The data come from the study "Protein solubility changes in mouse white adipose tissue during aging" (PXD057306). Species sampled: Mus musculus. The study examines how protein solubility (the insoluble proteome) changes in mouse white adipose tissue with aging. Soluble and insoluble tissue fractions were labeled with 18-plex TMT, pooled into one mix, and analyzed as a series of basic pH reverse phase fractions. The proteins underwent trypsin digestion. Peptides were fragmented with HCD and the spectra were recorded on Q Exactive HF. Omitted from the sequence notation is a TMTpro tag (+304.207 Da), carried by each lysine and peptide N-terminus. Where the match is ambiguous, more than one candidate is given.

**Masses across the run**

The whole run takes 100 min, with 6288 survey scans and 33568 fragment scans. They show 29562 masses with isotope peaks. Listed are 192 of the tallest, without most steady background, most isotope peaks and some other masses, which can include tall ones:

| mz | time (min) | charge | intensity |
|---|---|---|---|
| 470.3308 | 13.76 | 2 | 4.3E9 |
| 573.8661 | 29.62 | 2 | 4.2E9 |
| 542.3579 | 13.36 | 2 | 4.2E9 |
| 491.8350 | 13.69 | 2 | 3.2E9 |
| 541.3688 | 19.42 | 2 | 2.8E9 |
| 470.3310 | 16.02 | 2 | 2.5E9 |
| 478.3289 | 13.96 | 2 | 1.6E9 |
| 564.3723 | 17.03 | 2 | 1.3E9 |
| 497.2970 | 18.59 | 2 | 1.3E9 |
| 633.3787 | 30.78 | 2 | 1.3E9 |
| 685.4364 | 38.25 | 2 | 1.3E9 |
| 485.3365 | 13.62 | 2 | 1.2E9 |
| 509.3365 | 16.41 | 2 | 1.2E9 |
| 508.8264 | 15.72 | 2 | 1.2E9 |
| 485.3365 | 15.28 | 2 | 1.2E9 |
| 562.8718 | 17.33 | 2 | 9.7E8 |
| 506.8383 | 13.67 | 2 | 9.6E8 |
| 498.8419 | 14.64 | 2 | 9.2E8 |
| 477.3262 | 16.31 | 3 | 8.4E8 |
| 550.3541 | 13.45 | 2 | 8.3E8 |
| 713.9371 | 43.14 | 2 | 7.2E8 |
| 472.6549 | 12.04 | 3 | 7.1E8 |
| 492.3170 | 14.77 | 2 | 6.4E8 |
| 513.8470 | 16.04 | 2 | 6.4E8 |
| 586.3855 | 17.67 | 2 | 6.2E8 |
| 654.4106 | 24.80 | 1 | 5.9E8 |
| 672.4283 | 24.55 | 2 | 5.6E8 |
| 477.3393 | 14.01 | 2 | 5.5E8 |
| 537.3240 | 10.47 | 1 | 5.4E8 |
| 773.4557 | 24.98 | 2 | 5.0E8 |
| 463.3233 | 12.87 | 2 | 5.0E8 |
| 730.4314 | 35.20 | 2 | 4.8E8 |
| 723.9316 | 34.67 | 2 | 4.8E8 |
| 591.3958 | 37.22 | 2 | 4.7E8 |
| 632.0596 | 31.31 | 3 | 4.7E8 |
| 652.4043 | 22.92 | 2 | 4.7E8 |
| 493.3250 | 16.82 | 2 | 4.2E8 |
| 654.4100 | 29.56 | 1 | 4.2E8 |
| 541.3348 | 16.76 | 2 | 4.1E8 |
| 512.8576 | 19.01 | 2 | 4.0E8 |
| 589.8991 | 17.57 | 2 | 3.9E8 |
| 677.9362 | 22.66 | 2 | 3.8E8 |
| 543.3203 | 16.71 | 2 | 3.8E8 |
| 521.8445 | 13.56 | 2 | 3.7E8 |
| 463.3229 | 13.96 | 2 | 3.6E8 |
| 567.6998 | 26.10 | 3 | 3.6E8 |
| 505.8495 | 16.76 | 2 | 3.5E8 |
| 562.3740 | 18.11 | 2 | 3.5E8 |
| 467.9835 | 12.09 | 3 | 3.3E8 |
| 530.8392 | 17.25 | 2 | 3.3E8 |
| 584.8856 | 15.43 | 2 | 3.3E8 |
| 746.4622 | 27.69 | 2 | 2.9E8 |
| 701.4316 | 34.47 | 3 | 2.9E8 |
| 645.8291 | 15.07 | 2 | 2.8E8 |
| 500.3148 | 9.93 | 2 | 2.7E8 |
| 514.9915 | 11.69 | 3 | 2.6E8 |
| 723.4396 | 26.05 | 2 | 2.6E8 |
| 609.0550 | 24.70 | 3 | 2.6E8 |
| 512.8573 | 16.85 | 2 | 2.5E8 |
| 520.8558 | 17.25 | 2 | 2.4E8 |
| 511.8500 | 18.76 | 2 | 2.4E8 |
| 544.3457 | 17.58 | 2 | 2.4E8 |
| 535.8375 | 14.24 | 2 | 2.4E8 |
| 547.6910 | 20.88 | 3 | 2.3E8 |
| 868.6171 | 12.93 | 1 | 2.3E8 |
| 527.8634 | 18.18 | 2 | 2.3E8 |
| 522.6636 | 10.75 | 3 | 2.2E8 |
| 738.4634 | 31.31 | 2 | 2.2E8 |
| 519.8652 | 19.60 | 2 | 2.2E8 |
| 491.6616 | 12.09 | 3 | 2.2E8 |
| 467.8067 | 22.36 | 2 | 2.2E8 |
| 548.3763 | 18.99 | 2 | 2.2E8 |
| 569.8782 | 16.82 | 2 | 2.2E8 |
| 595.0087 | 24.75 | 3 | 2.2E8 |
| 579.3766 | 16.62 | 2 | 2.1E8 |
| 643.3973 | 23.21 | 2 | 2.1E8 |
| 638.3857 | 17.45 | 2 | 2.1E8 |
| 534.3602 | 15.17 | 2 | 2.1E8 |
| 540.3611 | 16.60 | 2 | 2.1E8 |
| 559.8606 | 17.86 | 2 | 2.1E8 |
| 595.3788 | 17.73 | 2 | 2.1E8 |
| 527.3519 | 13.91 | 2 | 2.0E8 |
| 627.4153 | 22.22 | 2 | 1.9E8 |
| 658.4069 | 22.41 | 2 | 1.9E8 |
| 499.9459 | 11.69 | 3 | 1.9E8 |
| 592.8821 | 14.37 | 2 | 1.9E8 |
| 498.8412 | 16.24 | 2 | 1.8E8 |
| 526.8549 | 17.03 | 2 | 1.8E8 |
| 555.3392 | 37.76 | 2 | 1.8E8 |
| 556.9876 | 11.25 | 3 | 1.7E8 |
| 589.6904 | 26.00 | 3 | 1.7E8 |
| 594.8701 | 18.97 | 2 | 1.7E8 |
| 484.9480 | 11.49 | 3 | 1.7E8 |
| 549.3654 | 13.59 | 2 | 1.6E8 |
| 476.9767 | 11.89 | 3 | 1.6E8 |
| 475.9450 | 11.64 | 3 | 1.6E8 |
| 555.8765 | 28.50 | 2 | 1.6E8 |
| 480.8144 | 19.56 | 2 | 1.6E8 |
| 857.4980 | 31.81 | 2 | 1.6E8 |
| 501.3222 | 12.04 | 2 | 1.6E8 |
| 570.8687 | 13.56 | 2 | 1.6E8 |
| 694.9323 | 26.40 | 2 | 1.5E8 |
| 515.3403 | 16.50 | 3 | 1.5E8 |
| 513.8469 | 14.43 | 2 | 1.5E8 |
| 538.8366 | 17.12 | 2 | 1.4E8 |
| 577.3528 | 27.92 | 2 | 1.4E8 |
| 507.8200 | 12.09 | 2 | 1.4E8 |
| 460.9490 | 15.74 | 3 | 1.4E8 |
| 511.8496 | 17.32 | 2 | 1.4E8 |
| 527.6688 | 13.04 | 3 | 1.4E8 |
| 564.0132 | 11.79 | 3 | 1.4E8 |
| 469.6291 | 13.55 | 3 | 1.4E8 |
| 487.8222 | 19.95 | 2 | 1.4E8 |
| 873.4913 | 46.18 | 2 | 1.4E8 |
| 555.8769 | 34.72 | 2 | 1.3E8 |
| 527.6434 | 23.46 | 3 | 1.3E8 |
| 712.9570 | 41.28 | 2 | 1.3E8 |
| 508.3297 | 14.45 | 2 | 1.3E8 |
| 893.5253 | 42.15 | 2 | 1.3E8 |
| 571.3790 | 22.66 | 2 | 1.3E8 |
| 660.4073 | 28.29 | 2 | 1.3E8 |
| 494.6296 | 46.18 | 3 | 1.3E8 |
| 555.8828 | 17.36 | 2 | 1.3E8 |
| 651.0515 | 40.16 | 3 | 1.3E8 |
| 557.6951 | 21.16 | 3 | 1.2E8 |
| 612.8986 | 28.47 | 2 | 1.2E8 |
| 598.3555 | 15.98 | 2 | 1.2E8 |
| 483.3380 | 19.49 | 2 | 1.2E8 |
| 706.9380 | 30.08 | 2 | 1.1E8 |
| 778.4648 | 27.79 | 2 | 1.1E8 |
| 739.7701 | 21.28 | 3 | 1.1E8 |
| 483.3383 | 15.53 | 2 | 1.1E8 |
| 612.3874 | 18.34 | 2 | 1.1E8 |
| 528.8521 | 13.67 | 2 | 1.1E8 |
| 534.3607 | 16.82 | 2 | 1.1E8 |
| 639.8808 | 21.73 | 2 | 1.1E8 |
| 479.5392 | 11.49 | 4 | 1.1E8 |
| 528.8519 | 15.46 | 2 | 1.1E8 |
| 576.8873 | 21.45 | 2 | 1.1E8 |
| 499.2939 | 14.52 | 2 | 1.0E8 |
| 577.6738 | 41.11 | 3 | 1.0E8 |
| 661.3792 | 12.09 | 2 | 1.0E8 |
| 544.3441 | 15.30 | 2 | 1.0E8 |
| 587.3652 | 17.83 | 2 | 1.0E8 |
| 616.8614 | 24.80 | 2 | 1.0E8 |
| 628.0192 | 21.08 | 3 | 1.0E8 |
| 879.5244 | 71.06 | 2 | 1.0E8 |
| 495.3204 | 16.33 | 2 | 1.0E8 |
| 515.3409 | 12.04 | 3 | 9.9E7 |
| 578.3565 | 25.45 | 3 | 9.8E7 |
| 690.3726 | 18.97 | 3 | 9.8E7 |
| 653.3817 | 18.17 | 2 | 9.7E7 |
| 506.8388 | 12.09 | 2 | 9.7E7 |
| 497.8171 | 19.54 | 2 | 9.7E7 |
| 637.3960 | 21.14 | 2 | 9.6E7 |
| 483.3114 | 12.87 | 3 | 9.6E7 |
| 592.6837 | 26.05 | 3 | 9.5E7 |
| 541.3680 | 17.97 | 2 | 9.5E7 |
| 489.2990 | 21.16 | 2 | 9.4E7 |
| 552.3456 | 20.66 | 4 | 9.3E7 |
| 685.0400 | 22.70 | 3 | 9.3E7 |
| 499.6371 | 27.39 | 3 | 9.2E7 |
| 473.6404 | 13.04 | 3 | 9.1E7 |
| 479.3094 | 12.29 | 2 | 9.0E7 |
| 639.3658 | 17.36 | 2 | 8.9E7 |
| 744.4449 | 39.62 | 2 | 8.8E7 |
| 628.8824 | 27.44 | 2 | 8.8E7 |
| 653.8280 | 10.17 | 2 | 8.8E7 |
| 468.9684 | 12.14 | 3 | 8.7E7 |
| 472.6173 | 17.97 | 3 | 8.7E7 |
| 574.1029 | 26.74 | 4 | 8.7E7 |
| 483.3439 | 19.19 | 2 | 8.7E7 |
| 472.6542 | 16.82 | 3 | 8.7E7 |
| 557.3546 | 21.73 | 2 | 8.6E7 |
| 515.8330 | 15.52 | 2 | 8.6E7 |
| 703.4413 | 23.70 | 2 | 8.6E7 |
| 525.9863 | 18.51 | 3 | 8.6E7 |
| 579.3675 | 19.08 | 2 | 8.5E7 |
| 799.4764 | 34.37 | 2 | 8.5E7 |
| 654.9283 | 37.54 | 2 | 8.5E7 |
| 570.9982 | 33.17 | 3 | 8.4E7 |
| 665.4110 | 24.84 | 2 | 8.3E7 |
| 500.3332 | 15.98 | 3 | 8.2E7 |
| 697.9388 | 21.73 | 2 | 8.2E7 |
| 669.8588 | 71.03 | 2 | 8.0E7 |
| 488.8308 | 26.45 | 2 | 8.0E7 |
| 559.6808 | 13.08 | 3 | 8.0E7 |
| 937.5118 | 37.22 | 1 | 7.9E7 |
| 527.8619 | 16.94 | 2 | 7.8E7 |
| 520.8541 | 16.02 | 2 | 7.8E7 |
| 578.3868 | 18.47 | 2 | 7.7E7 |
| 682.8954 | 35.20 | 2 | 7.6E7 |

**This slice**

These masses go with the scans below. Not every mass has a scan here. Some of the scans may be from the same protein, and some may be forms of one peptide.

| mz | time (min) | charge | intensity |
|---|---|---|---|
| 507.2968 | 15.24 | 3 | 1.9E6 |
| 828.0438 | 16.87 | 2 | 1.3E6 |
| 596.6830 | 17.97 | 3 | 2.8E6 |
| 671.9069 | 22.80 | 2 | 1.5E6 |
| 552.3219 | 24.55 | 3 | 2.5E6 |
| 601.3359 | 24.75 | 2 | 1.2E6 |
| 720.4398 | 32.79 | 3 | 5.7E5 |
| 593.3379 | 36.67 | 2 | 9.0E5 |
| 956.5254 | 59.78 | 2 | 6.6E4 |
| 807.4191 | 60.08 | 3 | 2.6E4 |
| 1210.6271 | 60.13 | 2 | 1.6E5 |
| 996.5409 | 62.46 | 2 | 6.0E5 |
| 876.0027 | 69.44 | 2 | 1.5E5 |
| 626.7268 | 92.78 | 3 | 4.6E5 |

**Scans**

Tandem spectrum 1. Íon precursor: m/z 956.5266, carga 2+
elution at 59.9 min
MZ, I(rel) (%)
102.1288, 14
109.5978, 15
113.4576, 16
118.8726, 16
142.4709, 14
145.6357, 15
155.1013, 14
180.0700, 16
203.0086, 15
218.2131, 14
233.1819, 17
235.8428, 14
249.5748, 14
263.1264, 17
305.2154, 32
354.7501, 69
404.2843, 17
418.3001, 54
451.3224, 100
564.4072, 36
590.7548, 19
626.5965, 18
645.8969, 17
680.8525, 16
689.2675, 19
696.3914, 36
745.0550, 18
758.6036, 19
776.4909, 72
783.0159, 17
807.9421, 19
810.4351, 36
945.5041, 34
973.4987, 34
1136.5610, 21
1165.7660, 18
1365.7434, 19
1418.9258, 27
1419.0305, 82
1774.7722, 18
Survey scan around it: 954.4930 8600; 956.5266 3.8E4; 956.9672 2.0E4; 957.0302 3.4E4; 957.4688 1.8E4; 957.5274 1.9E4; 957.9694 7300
Match: IYDNYYPDLK
Certainty: confident, 99%
Other contenders: none
Source protein: Coxsackievirus and adenovirus receptor homolog (Cxadr, P97792)
Ions assigned:
451.3224  y1
564.4072  y2
776.4909  y4
418.3001  b1
696.3914  b3
810.4351  b4
973.4987  b5
1136.5610  b6
945.5041  a5
305.2154  cleaved tag

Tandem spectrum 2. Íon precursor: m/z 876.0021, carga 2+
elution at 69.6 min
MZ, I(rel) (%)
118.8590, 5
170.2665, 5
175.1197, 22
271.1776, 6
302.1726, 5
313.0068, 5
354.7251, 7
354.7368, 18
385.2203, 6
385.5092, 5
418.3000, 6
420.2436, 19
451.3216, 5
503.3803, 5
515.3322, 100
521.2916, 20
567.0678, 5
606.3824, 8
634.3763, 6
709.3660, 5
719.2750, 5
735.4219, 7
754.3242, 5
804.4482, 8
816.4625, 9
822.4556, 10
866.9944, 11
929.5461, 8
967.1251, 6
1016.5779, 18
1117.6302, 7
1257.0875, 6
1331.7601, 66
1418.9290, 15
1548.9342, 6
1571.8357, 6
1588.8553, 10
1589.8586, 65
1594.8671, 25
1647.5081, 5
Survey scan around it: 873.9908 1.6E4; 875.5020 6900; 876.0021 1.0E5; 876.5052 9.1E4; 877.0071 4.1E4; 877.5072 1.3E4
Match: DTITSIVSDLNIR
Certainty: confident, 99%
Other contenders: none
Source protein: Collagen alpha-5(VI) chain (Col6a5, A6H584)
Ions assigned:
175.1197  y1
515.3322  y4
816.4625  y7
929.5461  y8
1016.5779  y9
1117.6302  y10
1331.7601  y12
420.2436  b1
521.2916  b2
634.3763  b3
735.4219  b4
822.4556  b5
271.1776  y2-17
385.2203  y3-17
804.4482  b5-18
606.3824  a3
866.9944  precursor-18^2
302.1726  internal ITS

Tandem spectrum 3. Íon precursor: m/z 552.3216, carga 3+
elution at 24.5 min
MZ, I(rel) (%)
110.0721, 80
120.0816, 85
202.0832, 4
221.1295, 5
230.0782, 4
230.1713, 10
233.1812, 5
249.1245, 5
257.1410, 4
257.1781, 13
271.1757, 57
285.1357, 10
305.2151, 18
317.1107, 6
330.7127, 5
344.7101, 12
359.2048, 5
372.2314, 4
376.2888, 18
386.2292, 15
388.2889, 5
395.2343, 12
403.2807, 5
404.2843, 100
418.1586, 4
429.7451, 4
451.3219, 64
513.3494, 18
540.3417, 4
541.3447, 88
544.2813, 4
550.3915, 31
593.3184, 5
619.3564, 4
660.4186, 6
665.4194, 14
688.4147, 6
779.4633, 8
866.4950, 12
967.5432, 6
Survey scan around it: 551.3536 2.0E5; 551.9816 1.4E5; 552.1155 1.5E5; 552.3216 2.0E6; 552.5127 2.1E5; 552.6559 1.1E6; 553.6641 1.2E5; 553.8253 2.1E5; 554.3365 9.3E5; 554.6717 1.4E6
Match: VHFTSNDVK
Certainty: confident, 99%
Other contenders: none
Source protein: Coxsackievirus and adenovirus receptor homolog (Cxadr, P97792)
Ions assigned:
451.3219  y1
550.3915  y2
665.4194  y3
779.4633  y4
866.4950  y5
967.5432  y6
404.2843  b1
541.3447  b2
271.1757  b2^2
688.4147  b3
344.7101  b3^2
395.2343  b4^2
386.2292  b4-18^2
429.7451  b5-18^2
544.2813  b7-18^2
376.2888  a1
513.3494  a2
660.4186  a3
202.0832  internal SN
221.1295  internal FT-28
230.0782  internal ND
249.1245  internal FT
257.1410  internal HF-28
285.1357  internal HF
317.1107  internal SND
418.1586  internal TSND
110.0721  immonium H
120.0816  immonium F
305.2151  cleaved tag

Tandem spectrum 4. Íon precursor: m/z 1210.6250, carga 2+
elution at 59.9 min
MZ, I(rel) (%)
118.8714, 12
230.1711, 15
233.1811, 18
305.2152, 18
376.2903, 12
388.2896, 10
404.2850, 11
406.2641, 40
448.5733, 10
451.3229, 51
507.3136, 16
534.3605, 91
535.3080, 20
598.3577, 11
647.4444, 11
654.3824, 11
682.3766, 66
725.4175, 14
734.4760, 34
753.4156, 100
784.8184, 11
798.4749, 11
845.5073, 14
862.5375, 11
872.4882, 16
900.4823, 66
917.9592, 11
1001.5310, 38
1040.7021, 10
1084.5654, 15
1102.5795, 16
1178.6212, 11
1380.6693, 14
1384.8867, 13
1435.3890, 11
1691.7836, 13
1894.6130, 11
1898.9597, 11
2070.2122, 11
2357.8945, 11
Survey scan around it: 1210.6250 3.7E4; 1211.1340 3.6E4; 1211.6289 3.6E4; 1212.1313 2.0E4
Match: TEFAFTTYDNQSIM(ox)K
Certainty: confident, 99%
Other contenders: none
Source protein: Collagen alpha-5(VI) chain (Col6a5, A6H584)
Ions assigned:
451.3229  y1
598.3577  y2
798.4749  y4
406.2641  b1
535.3080  b2
682.3766  b3
753.4156  b4
900.4823  b5
1001.5310  b6
1102.5795  b7
1380.6693  b9
534.3605  y2-64
647.4444  y3-64
734.4760  y4-64
862.5375  y5-64
1084.5654  b7-18
1691.7836  b12-18
507.3136  a2
654.3824  a3
725.4175  a4
872.4882  a5
1178.6212  precursor-64^2
305.2152  cleaved tag

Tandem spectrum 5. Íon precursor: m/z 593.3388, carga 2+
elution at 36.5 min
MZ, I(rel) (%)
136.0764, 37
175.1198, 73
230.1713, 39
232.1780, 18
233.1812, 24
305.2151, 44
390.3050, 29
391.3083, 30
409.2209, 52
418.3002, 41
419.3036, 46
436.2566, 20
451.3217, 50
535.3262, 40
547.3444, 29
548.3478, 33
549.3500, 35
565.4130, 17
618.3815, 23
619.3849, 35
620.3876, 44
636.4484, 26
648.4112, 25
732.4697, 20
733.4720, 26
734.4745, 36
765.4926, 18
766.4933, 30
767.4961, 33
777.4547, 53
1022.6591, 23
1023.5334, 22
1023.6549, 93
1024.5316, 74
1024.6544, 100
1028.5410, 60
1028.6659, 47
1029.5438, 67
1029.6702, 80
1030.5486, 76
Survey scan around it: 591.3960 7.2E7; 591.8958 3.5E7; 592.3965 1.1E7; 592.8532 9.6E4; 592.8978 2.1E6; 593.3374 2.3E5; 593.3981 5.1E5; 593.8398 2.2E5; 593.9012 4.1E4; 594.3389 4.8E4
Match: MVLEYAR
Certainty: confident, 98%
Other contenders: none
Source protein: Beta-hexosaminidase subunit beta (Hexb, P20060)
Ions assigned:
175.1198  y1
409.2209  y3
436.2566  b1
535.3262  b2
648.4112  b3
777.4547  b4
136.0764  immonium Y
305.2151  cleaved tag

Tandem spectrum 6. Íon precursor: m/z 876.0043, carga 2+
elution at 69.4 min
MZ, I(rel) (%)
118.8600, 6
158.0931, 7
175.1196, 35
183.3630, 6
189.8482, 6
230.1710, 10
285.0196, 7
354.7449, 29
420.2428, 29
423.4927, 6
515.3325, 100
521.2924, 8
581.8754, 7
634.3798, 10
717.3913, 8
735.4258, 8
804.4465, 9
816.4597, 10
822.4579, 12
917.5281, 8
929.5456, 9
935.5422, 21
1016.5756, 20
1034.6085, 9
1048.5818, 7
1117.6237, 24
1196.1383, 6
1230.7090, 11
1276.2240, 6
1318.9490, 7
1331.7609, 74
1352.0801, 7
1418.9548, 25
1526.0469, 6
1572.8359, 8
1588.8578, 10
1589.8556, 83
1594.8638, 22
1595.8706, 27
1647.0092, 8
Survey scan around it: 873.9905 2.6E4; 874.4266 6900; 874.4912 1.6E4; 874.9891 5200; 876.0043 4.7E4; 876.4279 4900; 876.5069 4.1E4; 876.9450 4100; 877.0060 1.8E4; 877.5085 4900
Same precursor as scan 2 and at about the same time. The peaks in common include that scan's b5, y1, y4, y7, y8, y9, y10 and y12.
Match: DTITSIVSDLNIR
Certainty: confident, 99%
Other contenders: none
Source protein: Collagen alpha-5(VI) chain (Col6a5, A6H584)
Ions assigned:
175.1196  y1
515.3325  y4
717.3913  y6
816.4597  y7
929.5456  y8
1016.5756  y9
1117.6237  y10
1230.7090  y11
1331.7609  y12
420.2428  b1
521.2924  b2
634.3798  b3
735.4258  b4
822.4579  b5
935.5422  b6
1034.6085  b7
158.0931  y1-17
804.4465  b5-18
917.5281  b6-18

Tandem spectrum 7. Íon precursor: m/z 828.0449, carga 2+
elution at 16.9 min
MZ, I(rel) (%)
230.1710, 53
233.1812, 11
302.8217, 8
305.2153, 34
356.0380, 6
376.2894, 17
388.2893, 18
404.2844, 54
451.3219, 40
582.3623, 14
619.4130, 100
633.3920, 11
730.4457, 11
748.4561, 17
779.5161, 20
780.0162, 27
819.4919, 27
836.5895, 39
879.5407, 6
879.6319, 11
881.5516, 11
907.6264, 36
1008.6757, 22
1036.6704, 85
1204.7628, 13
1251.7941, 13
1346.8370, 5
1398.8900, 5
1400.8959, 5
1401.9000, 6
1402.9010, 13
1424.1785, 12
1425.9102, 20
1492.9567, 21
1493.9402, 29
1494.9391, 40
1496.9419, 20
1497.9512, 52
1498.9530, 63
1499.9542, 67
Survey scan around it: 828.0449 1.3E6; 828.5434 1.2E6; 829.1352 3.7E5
Match: VKAEPAK
Certainty: confident, 99%
Other contenders: none
Source protein: Phosphoglycerate kinase 1 (Pgk1, P09411)
Ions assigned:
451.3219  y1
619.4130  y3
748.4561  y4
819.4919  y5
1251.7941  y6
404.2844  b1
836.5895  b2
907.6264  b3
1036.6704  b4
1204.7628  b6
730.4457  y4-18
376.2894  a1
879.6319  a3
1008.6757  a4
633.3920  internal KAE
305.2153  cleaved tag

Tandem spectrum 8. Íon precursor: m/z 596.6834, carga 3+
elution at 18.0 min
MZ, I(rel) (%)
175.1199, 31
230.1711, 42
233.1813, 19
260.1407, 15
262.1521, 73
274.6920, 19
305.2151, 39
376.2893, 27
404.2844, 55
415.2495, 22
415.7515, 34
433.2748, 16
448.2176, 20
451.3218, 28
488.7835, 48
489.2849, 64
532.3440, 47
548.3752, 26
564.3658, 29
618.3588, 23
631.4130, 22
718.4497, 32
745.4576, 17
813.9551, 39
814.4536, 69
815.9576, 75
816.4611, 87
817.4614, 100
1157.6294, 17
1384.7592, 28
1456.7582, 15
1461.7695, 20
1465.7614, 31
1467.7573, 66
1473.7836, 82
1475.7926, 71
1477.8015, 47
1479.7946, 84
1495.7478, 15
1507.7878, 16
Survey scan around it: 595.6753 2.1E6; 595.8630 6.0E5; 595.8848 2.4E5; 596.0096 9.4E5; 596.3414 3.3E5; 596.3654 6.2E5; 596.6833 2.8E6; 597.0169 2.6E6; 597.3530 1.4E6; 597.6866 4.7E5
Match: VQVNYKGESR
Certainty: confident, 99%
Other contenders: none
Source protein: Heat shock 70 kDa protein 1A (Hspa1a, Q61696) (or a close relative)
Ions assigned:
175.1199  y1
262.1521  y2
448.2176  y4
1157.6294  y7
1384.7592  y9
404.2844  b1
532.3440  b2
631.4130  b3
745.4576  b4
376.2893  a1
305.2151  cleaved tag

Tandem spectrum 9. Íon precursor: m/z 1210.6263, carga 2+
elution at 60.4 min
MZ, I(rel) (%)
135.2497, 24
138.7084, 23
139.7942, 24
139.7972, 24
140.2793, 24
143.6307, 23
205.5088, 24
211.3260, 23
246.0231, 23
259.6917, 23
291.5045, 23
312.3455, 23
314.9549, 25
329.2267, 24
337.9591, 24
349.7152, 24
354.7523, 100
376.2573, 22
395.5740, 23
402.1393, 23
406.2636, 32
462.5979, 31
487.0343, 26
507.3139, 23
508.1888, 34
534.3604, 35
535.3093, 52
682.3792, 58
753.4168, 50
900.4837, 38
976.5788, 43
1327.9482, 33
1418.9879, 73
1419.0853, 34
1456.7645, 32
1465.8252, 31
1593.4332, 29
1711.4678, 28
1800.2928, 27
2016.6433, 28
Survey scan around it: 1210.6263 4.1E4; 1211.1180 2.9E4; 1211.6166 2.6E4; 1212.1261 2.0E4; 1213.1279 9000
The same precursor as scan 4 and at about the same time. The peaks in common include scan 4's b1, b2, b3, b4 and b5.
Match: TEFAFTTYDNQSIM(ox)K
Certainty: fairly confident, 90%
Other contenders: none
Source protein: Collagen alpha-5(VI) chain (Col6a5, A6H584)
Ions assigned:
406.2636  b1
535.3093  b2
682.3792  b3
753.4168  b4
900.4837  b5
534.3604  y2-64
976.5788  y6-64
1456.7645  y10-64
507.3139  a2

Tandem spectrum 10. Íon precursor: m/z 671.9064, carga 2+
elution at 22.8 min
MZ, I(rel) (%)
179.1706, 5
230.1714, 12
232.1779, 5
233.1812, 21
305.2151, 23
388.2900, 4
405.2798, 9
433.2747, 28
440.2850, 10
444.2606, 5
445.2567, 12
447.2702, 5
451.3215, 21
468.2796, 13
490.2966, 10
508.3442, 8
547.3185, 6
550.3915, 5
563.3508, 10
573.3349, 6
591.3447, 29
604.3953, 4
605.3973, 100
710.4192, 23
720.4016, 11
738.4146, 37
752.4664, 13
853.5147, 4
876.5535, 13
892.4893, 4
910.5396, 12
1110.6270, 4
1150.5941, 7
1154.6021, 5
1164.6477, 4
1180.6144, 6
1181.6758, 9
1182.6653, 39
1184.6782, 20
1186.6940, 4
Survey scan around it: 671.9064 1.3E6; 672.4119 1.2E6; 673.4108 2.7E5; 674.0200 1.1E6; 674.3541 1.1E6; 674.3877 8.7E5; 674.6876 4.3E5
Match: QGTFPGK
Certainty: confident, 99%
Other contenders: none
Source protein: Cytochrome c oxidase subunit 6B2 (Cox6b2, Q80ZN9)
Ions assigned:
451.3215  y1
508.3442  y2
605.3973  y3
752.4664  y4
853.5147  y5
910.5396  y6
433.2747  b1
490.2966  b2
591.3447  b3
738.4146  b4
892.4893  b6
573.3349  b3-18
720.4016  b4-18
405.2798  a1
563.3508  a3
710.4192  a4
305.2151  cleaved tag

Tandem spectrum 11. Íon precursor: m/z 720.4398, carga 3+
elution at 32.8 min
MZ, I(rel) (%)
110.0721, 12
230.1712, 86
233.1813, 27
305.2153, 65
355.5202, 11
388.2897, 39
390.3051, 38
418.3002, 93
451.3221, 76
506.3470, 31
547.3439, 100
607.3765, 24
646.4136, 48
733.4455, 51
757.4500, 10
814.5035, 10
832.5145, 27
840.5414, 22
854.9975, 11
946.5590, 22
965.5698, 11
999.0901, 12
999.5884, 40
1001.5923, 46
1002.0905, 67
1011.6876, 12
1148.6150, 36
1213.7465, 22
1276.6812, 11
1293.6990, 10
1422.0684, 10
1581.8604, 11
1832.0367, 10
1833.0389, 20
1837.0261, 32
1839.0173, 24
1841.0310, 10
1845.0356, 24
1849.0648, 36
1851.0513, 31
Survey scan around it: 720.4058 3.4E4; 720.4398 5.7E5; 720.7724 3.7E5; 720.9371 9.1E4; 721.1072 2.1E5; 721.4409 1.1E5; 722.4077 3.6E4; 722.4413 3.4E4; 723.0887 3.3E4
Match: LEVSVNSDQKK
Certainty: confident, 99%
Other contenders: none
Source protein: Integrin alpha-V (Itgav, P43406)
Ions assigned:
451.3221  y1
1011.6876  y3
506.3470  y3^2
1213.7465  y5
607.3765  y5^2
757.4500  y8^2
418.3002  b1
547.3439  b2
646.4136  b3
733.4455  b4
832.5145  b5
946.5590  b6
1148.6150  b8
1276.6812  b9
854.9975  b10^2
814.5035  b5-18
390.3051  a1
305.2153  cleaved tag

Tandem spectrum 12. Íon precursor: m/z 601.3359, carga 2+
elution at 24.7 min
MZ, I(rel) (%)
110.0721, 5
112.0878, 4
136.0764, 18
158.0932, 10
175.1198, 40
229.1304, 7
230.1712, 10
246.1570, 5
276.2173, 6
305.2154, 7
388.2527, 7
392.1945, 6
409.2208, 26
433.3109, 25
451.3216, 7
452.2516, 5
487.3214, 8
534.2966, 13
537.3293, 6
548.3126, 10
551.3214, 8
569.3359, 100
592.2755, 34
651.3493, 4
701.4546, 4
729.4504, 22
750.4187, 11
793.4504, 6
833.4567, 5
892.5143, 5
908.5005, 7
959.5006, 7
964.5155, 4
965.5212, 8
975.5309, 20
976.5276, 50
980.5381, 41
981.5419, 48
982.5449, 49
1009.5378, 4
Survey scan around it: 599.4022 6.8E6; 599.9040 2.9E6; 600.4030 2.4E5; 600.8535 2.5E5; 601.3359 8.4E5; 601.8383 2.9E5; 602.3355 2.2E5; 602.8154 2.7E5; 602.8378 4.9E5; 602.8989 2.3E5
Relative to scan 5, the neutral mass is about 15.99 Da heavier. The peaks in common include scan 5's y1 and y3. Shifted by that mass: that scan's b1 to 452.2516, b2 to 551.3214, b4 to 793.4504.
Match: M(ox)VLEYAR
Certainty: confident, 99%
Other contenders: none
Source protein: Beta-hexosaminidase subunit beta (Hexb, P20060)
Ions assigned:
175.1198  y1
246.1570  y2
409.2208  y3
651.3493  y5
750.4187  y6
452.2516  b1
551.3214  b2
793.4504  b4
158.0932  y1-17
229.1304  y2-17
392.1945  y3-17
487.3214  b2-64
729.4504  b4-64
892.5143  b5-64
1009.5378  b6-18
569.3359  precursor-64^2
112.0878  immonium R-17
136.0764  immonium Y
305.2154  cleaved tag

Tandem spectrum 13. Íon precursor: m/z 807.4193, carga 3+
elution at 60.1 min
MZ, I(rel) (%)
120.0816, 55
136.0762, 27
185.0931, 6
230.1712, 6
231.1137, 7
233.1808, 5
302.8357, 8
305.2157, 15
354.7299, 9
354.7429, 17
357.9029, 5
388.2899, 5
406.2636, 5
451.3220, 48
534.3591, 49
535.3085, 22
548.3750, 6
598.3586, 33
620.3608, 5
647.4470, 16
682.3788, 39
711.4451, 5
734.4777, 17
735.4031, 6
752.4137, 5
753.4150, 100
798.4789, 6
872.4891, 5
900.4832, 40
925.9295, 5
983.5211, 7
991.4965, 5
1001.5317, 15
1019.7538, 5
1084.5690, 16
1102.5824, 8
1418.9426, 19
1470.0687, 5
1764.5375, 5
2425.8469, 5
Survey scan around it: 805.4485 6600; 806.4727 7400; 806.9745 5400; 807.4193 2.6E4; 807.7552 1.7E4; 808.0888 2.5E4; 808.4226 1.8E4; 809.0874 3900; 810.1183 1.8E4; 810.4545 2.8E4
Same neutral mass as scan 4, in a different charge state and at about the same time. Shared peaks include scan 4's b3, b4, b5, b6, b7, y1, y2 and y4.
Match: TEFAFTTYDNQSIM(ox)K
Certainty: confident, 99%
Other contenders: none
Source protein: Collagen alpha-5(VI) chain (Col6a5, A6H584)
Ions assigned:
451.3220  y1
598.3586  y2
711.4451  y3
798.4789  y4
406.2636  b1
535.3085  b2
682.3788  b3
753.4150  b4
900.4832  b5
1001.5317  b6
1102.5824  b7
534.3591  y2-64
647.4470  y3-64
734.4777  y4-64
735.4031  b4-18
983.5211  b6-18
1084.5690  b7-18
872.4891  a5
120.0816  immonium F
136.0762  immonium Y
305.2157  cleaved tag

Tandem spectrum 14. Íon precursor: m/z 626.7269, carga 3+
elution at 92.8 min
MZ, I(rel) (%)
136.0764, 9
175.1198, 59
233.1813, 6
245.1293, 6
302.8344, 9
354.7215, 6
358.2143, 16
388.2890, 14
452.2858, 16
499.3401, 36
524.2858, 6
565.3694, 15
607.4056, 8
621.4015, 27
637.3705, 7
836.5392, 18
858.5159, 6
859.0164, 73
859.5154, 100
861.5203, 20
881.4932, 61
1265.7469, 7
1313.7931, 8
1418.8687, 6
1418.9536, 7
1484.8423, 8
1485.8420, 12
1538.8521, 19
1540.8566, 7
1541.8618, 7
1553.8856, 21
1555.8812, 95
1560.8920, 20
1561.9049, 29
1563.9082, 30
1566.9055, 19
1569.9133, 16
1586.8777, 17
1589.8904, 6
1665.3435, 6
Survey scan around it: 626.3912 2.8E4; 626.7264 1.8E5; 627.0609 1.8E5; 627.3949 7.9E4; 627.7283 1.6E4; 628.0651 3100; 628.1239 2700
Match: FLKPFIYSVR
Certainty: confident, 99%
Other contenders: none
Source protein: Collagen alpha-5(VI) chain (Col6a5, A6H584)
Ions assigned:
175.1198  y1
524.2858  y4
637.3705  y5
881.4932  y7
1313.7931  y8
452.2858  b1
565.3694  b2
499.3401  b3^2
621.4015  b5^2
358.2143  internal PFI
136.0764  immonium Y

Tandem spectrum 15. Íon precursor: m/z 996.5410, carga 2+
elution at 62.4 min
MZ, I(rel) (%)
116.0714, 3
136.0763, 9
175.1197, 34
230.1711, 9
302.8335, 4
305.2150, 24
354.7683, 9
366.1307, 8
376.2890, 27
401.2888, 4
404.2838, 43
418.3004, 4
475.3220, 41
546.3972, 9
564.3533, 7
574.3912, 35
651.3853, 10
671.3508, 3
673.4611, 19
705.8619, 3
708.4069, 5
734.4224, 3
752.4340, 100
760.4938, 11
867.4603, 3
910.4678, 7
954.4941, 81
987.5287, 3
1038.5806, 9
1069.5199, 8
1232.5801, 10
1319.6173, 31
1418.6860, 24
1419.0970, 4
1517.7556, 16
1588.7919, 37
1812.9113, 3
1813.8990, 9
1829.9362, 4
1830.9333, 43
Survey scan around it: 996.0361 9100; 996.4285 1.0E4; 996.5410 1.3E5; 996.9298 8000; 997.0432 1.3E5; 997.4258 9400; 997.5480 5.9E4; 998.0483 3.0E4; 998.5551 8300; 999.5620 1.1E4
Match: VAVVSYDSDTSYLIR
Certainty: confident, 99%
Other contenders: none
Source protein: Collagen alpha-5(VI) chain (Col6a5, A6H584)
Ions assigned:
175.1197  y1
401.2888  y3
564.3533  y4
651.3853  y5
752.4340  y6
867.4603  y7
954.4941  y8
1069.5199  y9
1232.5801  y10
1319.6173  y11
1418.6860  y12
1517.7556  y13
1588.7919  y14
404.2838  b1
475.3220  b2
574.3912  b3
673.4611  b4
760.4938  b5
1038.5806  b7
734.4224  y6-18
376.2890  a1
546.3972  a3
987.5287  precursor-18^2
366.1307  internal SYD
136.0763  immonium Y
305.2150  cleaved tag

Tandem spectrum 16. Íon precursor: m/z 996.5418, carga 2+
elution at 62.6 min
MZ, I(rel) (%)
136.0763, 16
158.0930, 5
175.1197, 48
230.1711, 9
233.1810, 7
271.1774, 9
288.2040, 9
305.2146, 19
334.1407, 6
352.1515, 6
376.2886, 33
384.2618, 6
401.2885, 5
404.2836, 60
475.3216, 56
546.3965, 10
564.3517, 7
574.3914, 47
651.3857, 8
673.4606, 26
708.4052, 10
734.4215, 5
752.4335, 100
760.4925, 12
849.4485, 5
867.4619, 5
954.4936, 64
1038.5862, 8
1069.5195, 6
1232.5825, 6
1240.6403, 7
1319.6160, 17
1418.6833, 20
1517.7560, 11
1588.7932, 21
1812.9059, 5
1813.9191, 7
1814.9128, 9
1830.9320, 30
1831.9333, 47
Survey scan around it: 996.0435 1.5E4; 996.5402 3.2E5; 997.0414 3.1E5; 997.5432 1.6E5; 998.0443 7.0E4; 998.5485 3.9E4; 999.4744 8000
Same precursor as scan 15 and at about the same time. Shared peaks include that scan's y7, y8, y9, y10, y11, y12, y13 and y14.
Match: VAVVSYDSDTSYLIR
Certainty: confident, 99%
Other contenders: none
Source protein: Collagen alpha-5(VI) chain (Col6a5, A6H584)
Ions assigned:
175.1197  y1
288.2040  y2
401.2885  y3
564.3517  y4
651.3857  y5
752.4335  y6
867.4619  y7
954.4936  y8
1069.5195  y9
1232.5825  y10
1319.6160  y11
1418.6833  y12
1517.7560  y13
1588.7932  y14
404.2836  b1
475.3216  b2
574.3914  b3
673.4606  b4
760.4925  b5
1038.5862  b7
1240.6403  b9
158.0930  y1-17
271.1774  y2-17
384.2618  y3-17
734.4215  y6-18
849.4485  y7-18
376.2886  a1
546.3965  a3
334.1407  internal TSY-18
352.1515  internal TSY
136.0763  immonium Y
305.2146  cleaved tag

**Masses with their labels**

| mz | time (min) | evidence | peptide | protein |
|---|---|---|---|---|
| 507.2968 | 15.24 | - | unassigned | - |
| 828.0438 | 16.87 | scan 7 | VKAEPAK | Pgk1 |
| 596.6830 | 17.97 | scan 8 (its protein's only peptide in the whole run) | VQVNYKGESR | Hspa1a (or a close relative) (rests on one peptide) |
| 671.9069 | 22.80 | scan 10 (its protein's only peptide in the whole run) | QGTFPGK | Cox6b2 (rests on one peptide) |
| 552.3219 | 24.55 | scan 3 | VHFTSNDVK | Cxadr |
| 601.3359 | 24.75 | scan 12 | M(ox)VLEYAR | Hexb |
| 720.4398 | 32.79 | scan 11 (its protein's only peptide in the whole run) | LEVSVNSDQKK | Itgav (rests on one peptide) |
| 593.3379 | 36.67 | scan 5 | MVLEYAR | Hexb |
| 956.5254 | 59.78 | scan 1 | IYDNYYPDLK | Cxadr |
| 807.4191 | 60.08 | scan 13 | TEFAFTTYDNQSIM(ox)K | Col6a5 |
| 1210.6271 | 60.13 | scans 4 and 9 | TEFAFTTYDNQSIM(ox)K | Col6a5 |
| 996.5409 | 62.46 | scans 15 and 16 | VAVVSYDSDTSYLIR | Col6a5 |
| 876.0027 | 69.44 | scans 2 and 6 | DTITSIVSDLNIR | Col6a5 |
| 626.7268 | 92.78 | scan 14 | FLKPFIYSVR | Col6a5 |

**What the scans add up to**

- Scans 1 and 3: 2 peptides of Coxsackievirus and adenovirus receptor homolog (Cxadr, P97792). These scans cover residues 79-88 and 91-99 of its 365 residues.
- Scans 2, 4, 6, 9, 13, 14, 15 and 16: 4 peptides of Collagen alpha-5(VI) chain (Col6a5, A6H584). These scans cover residues 1811-1823, 1833-1847, 2060-2074 and 2185-2194 of its 2640 residues.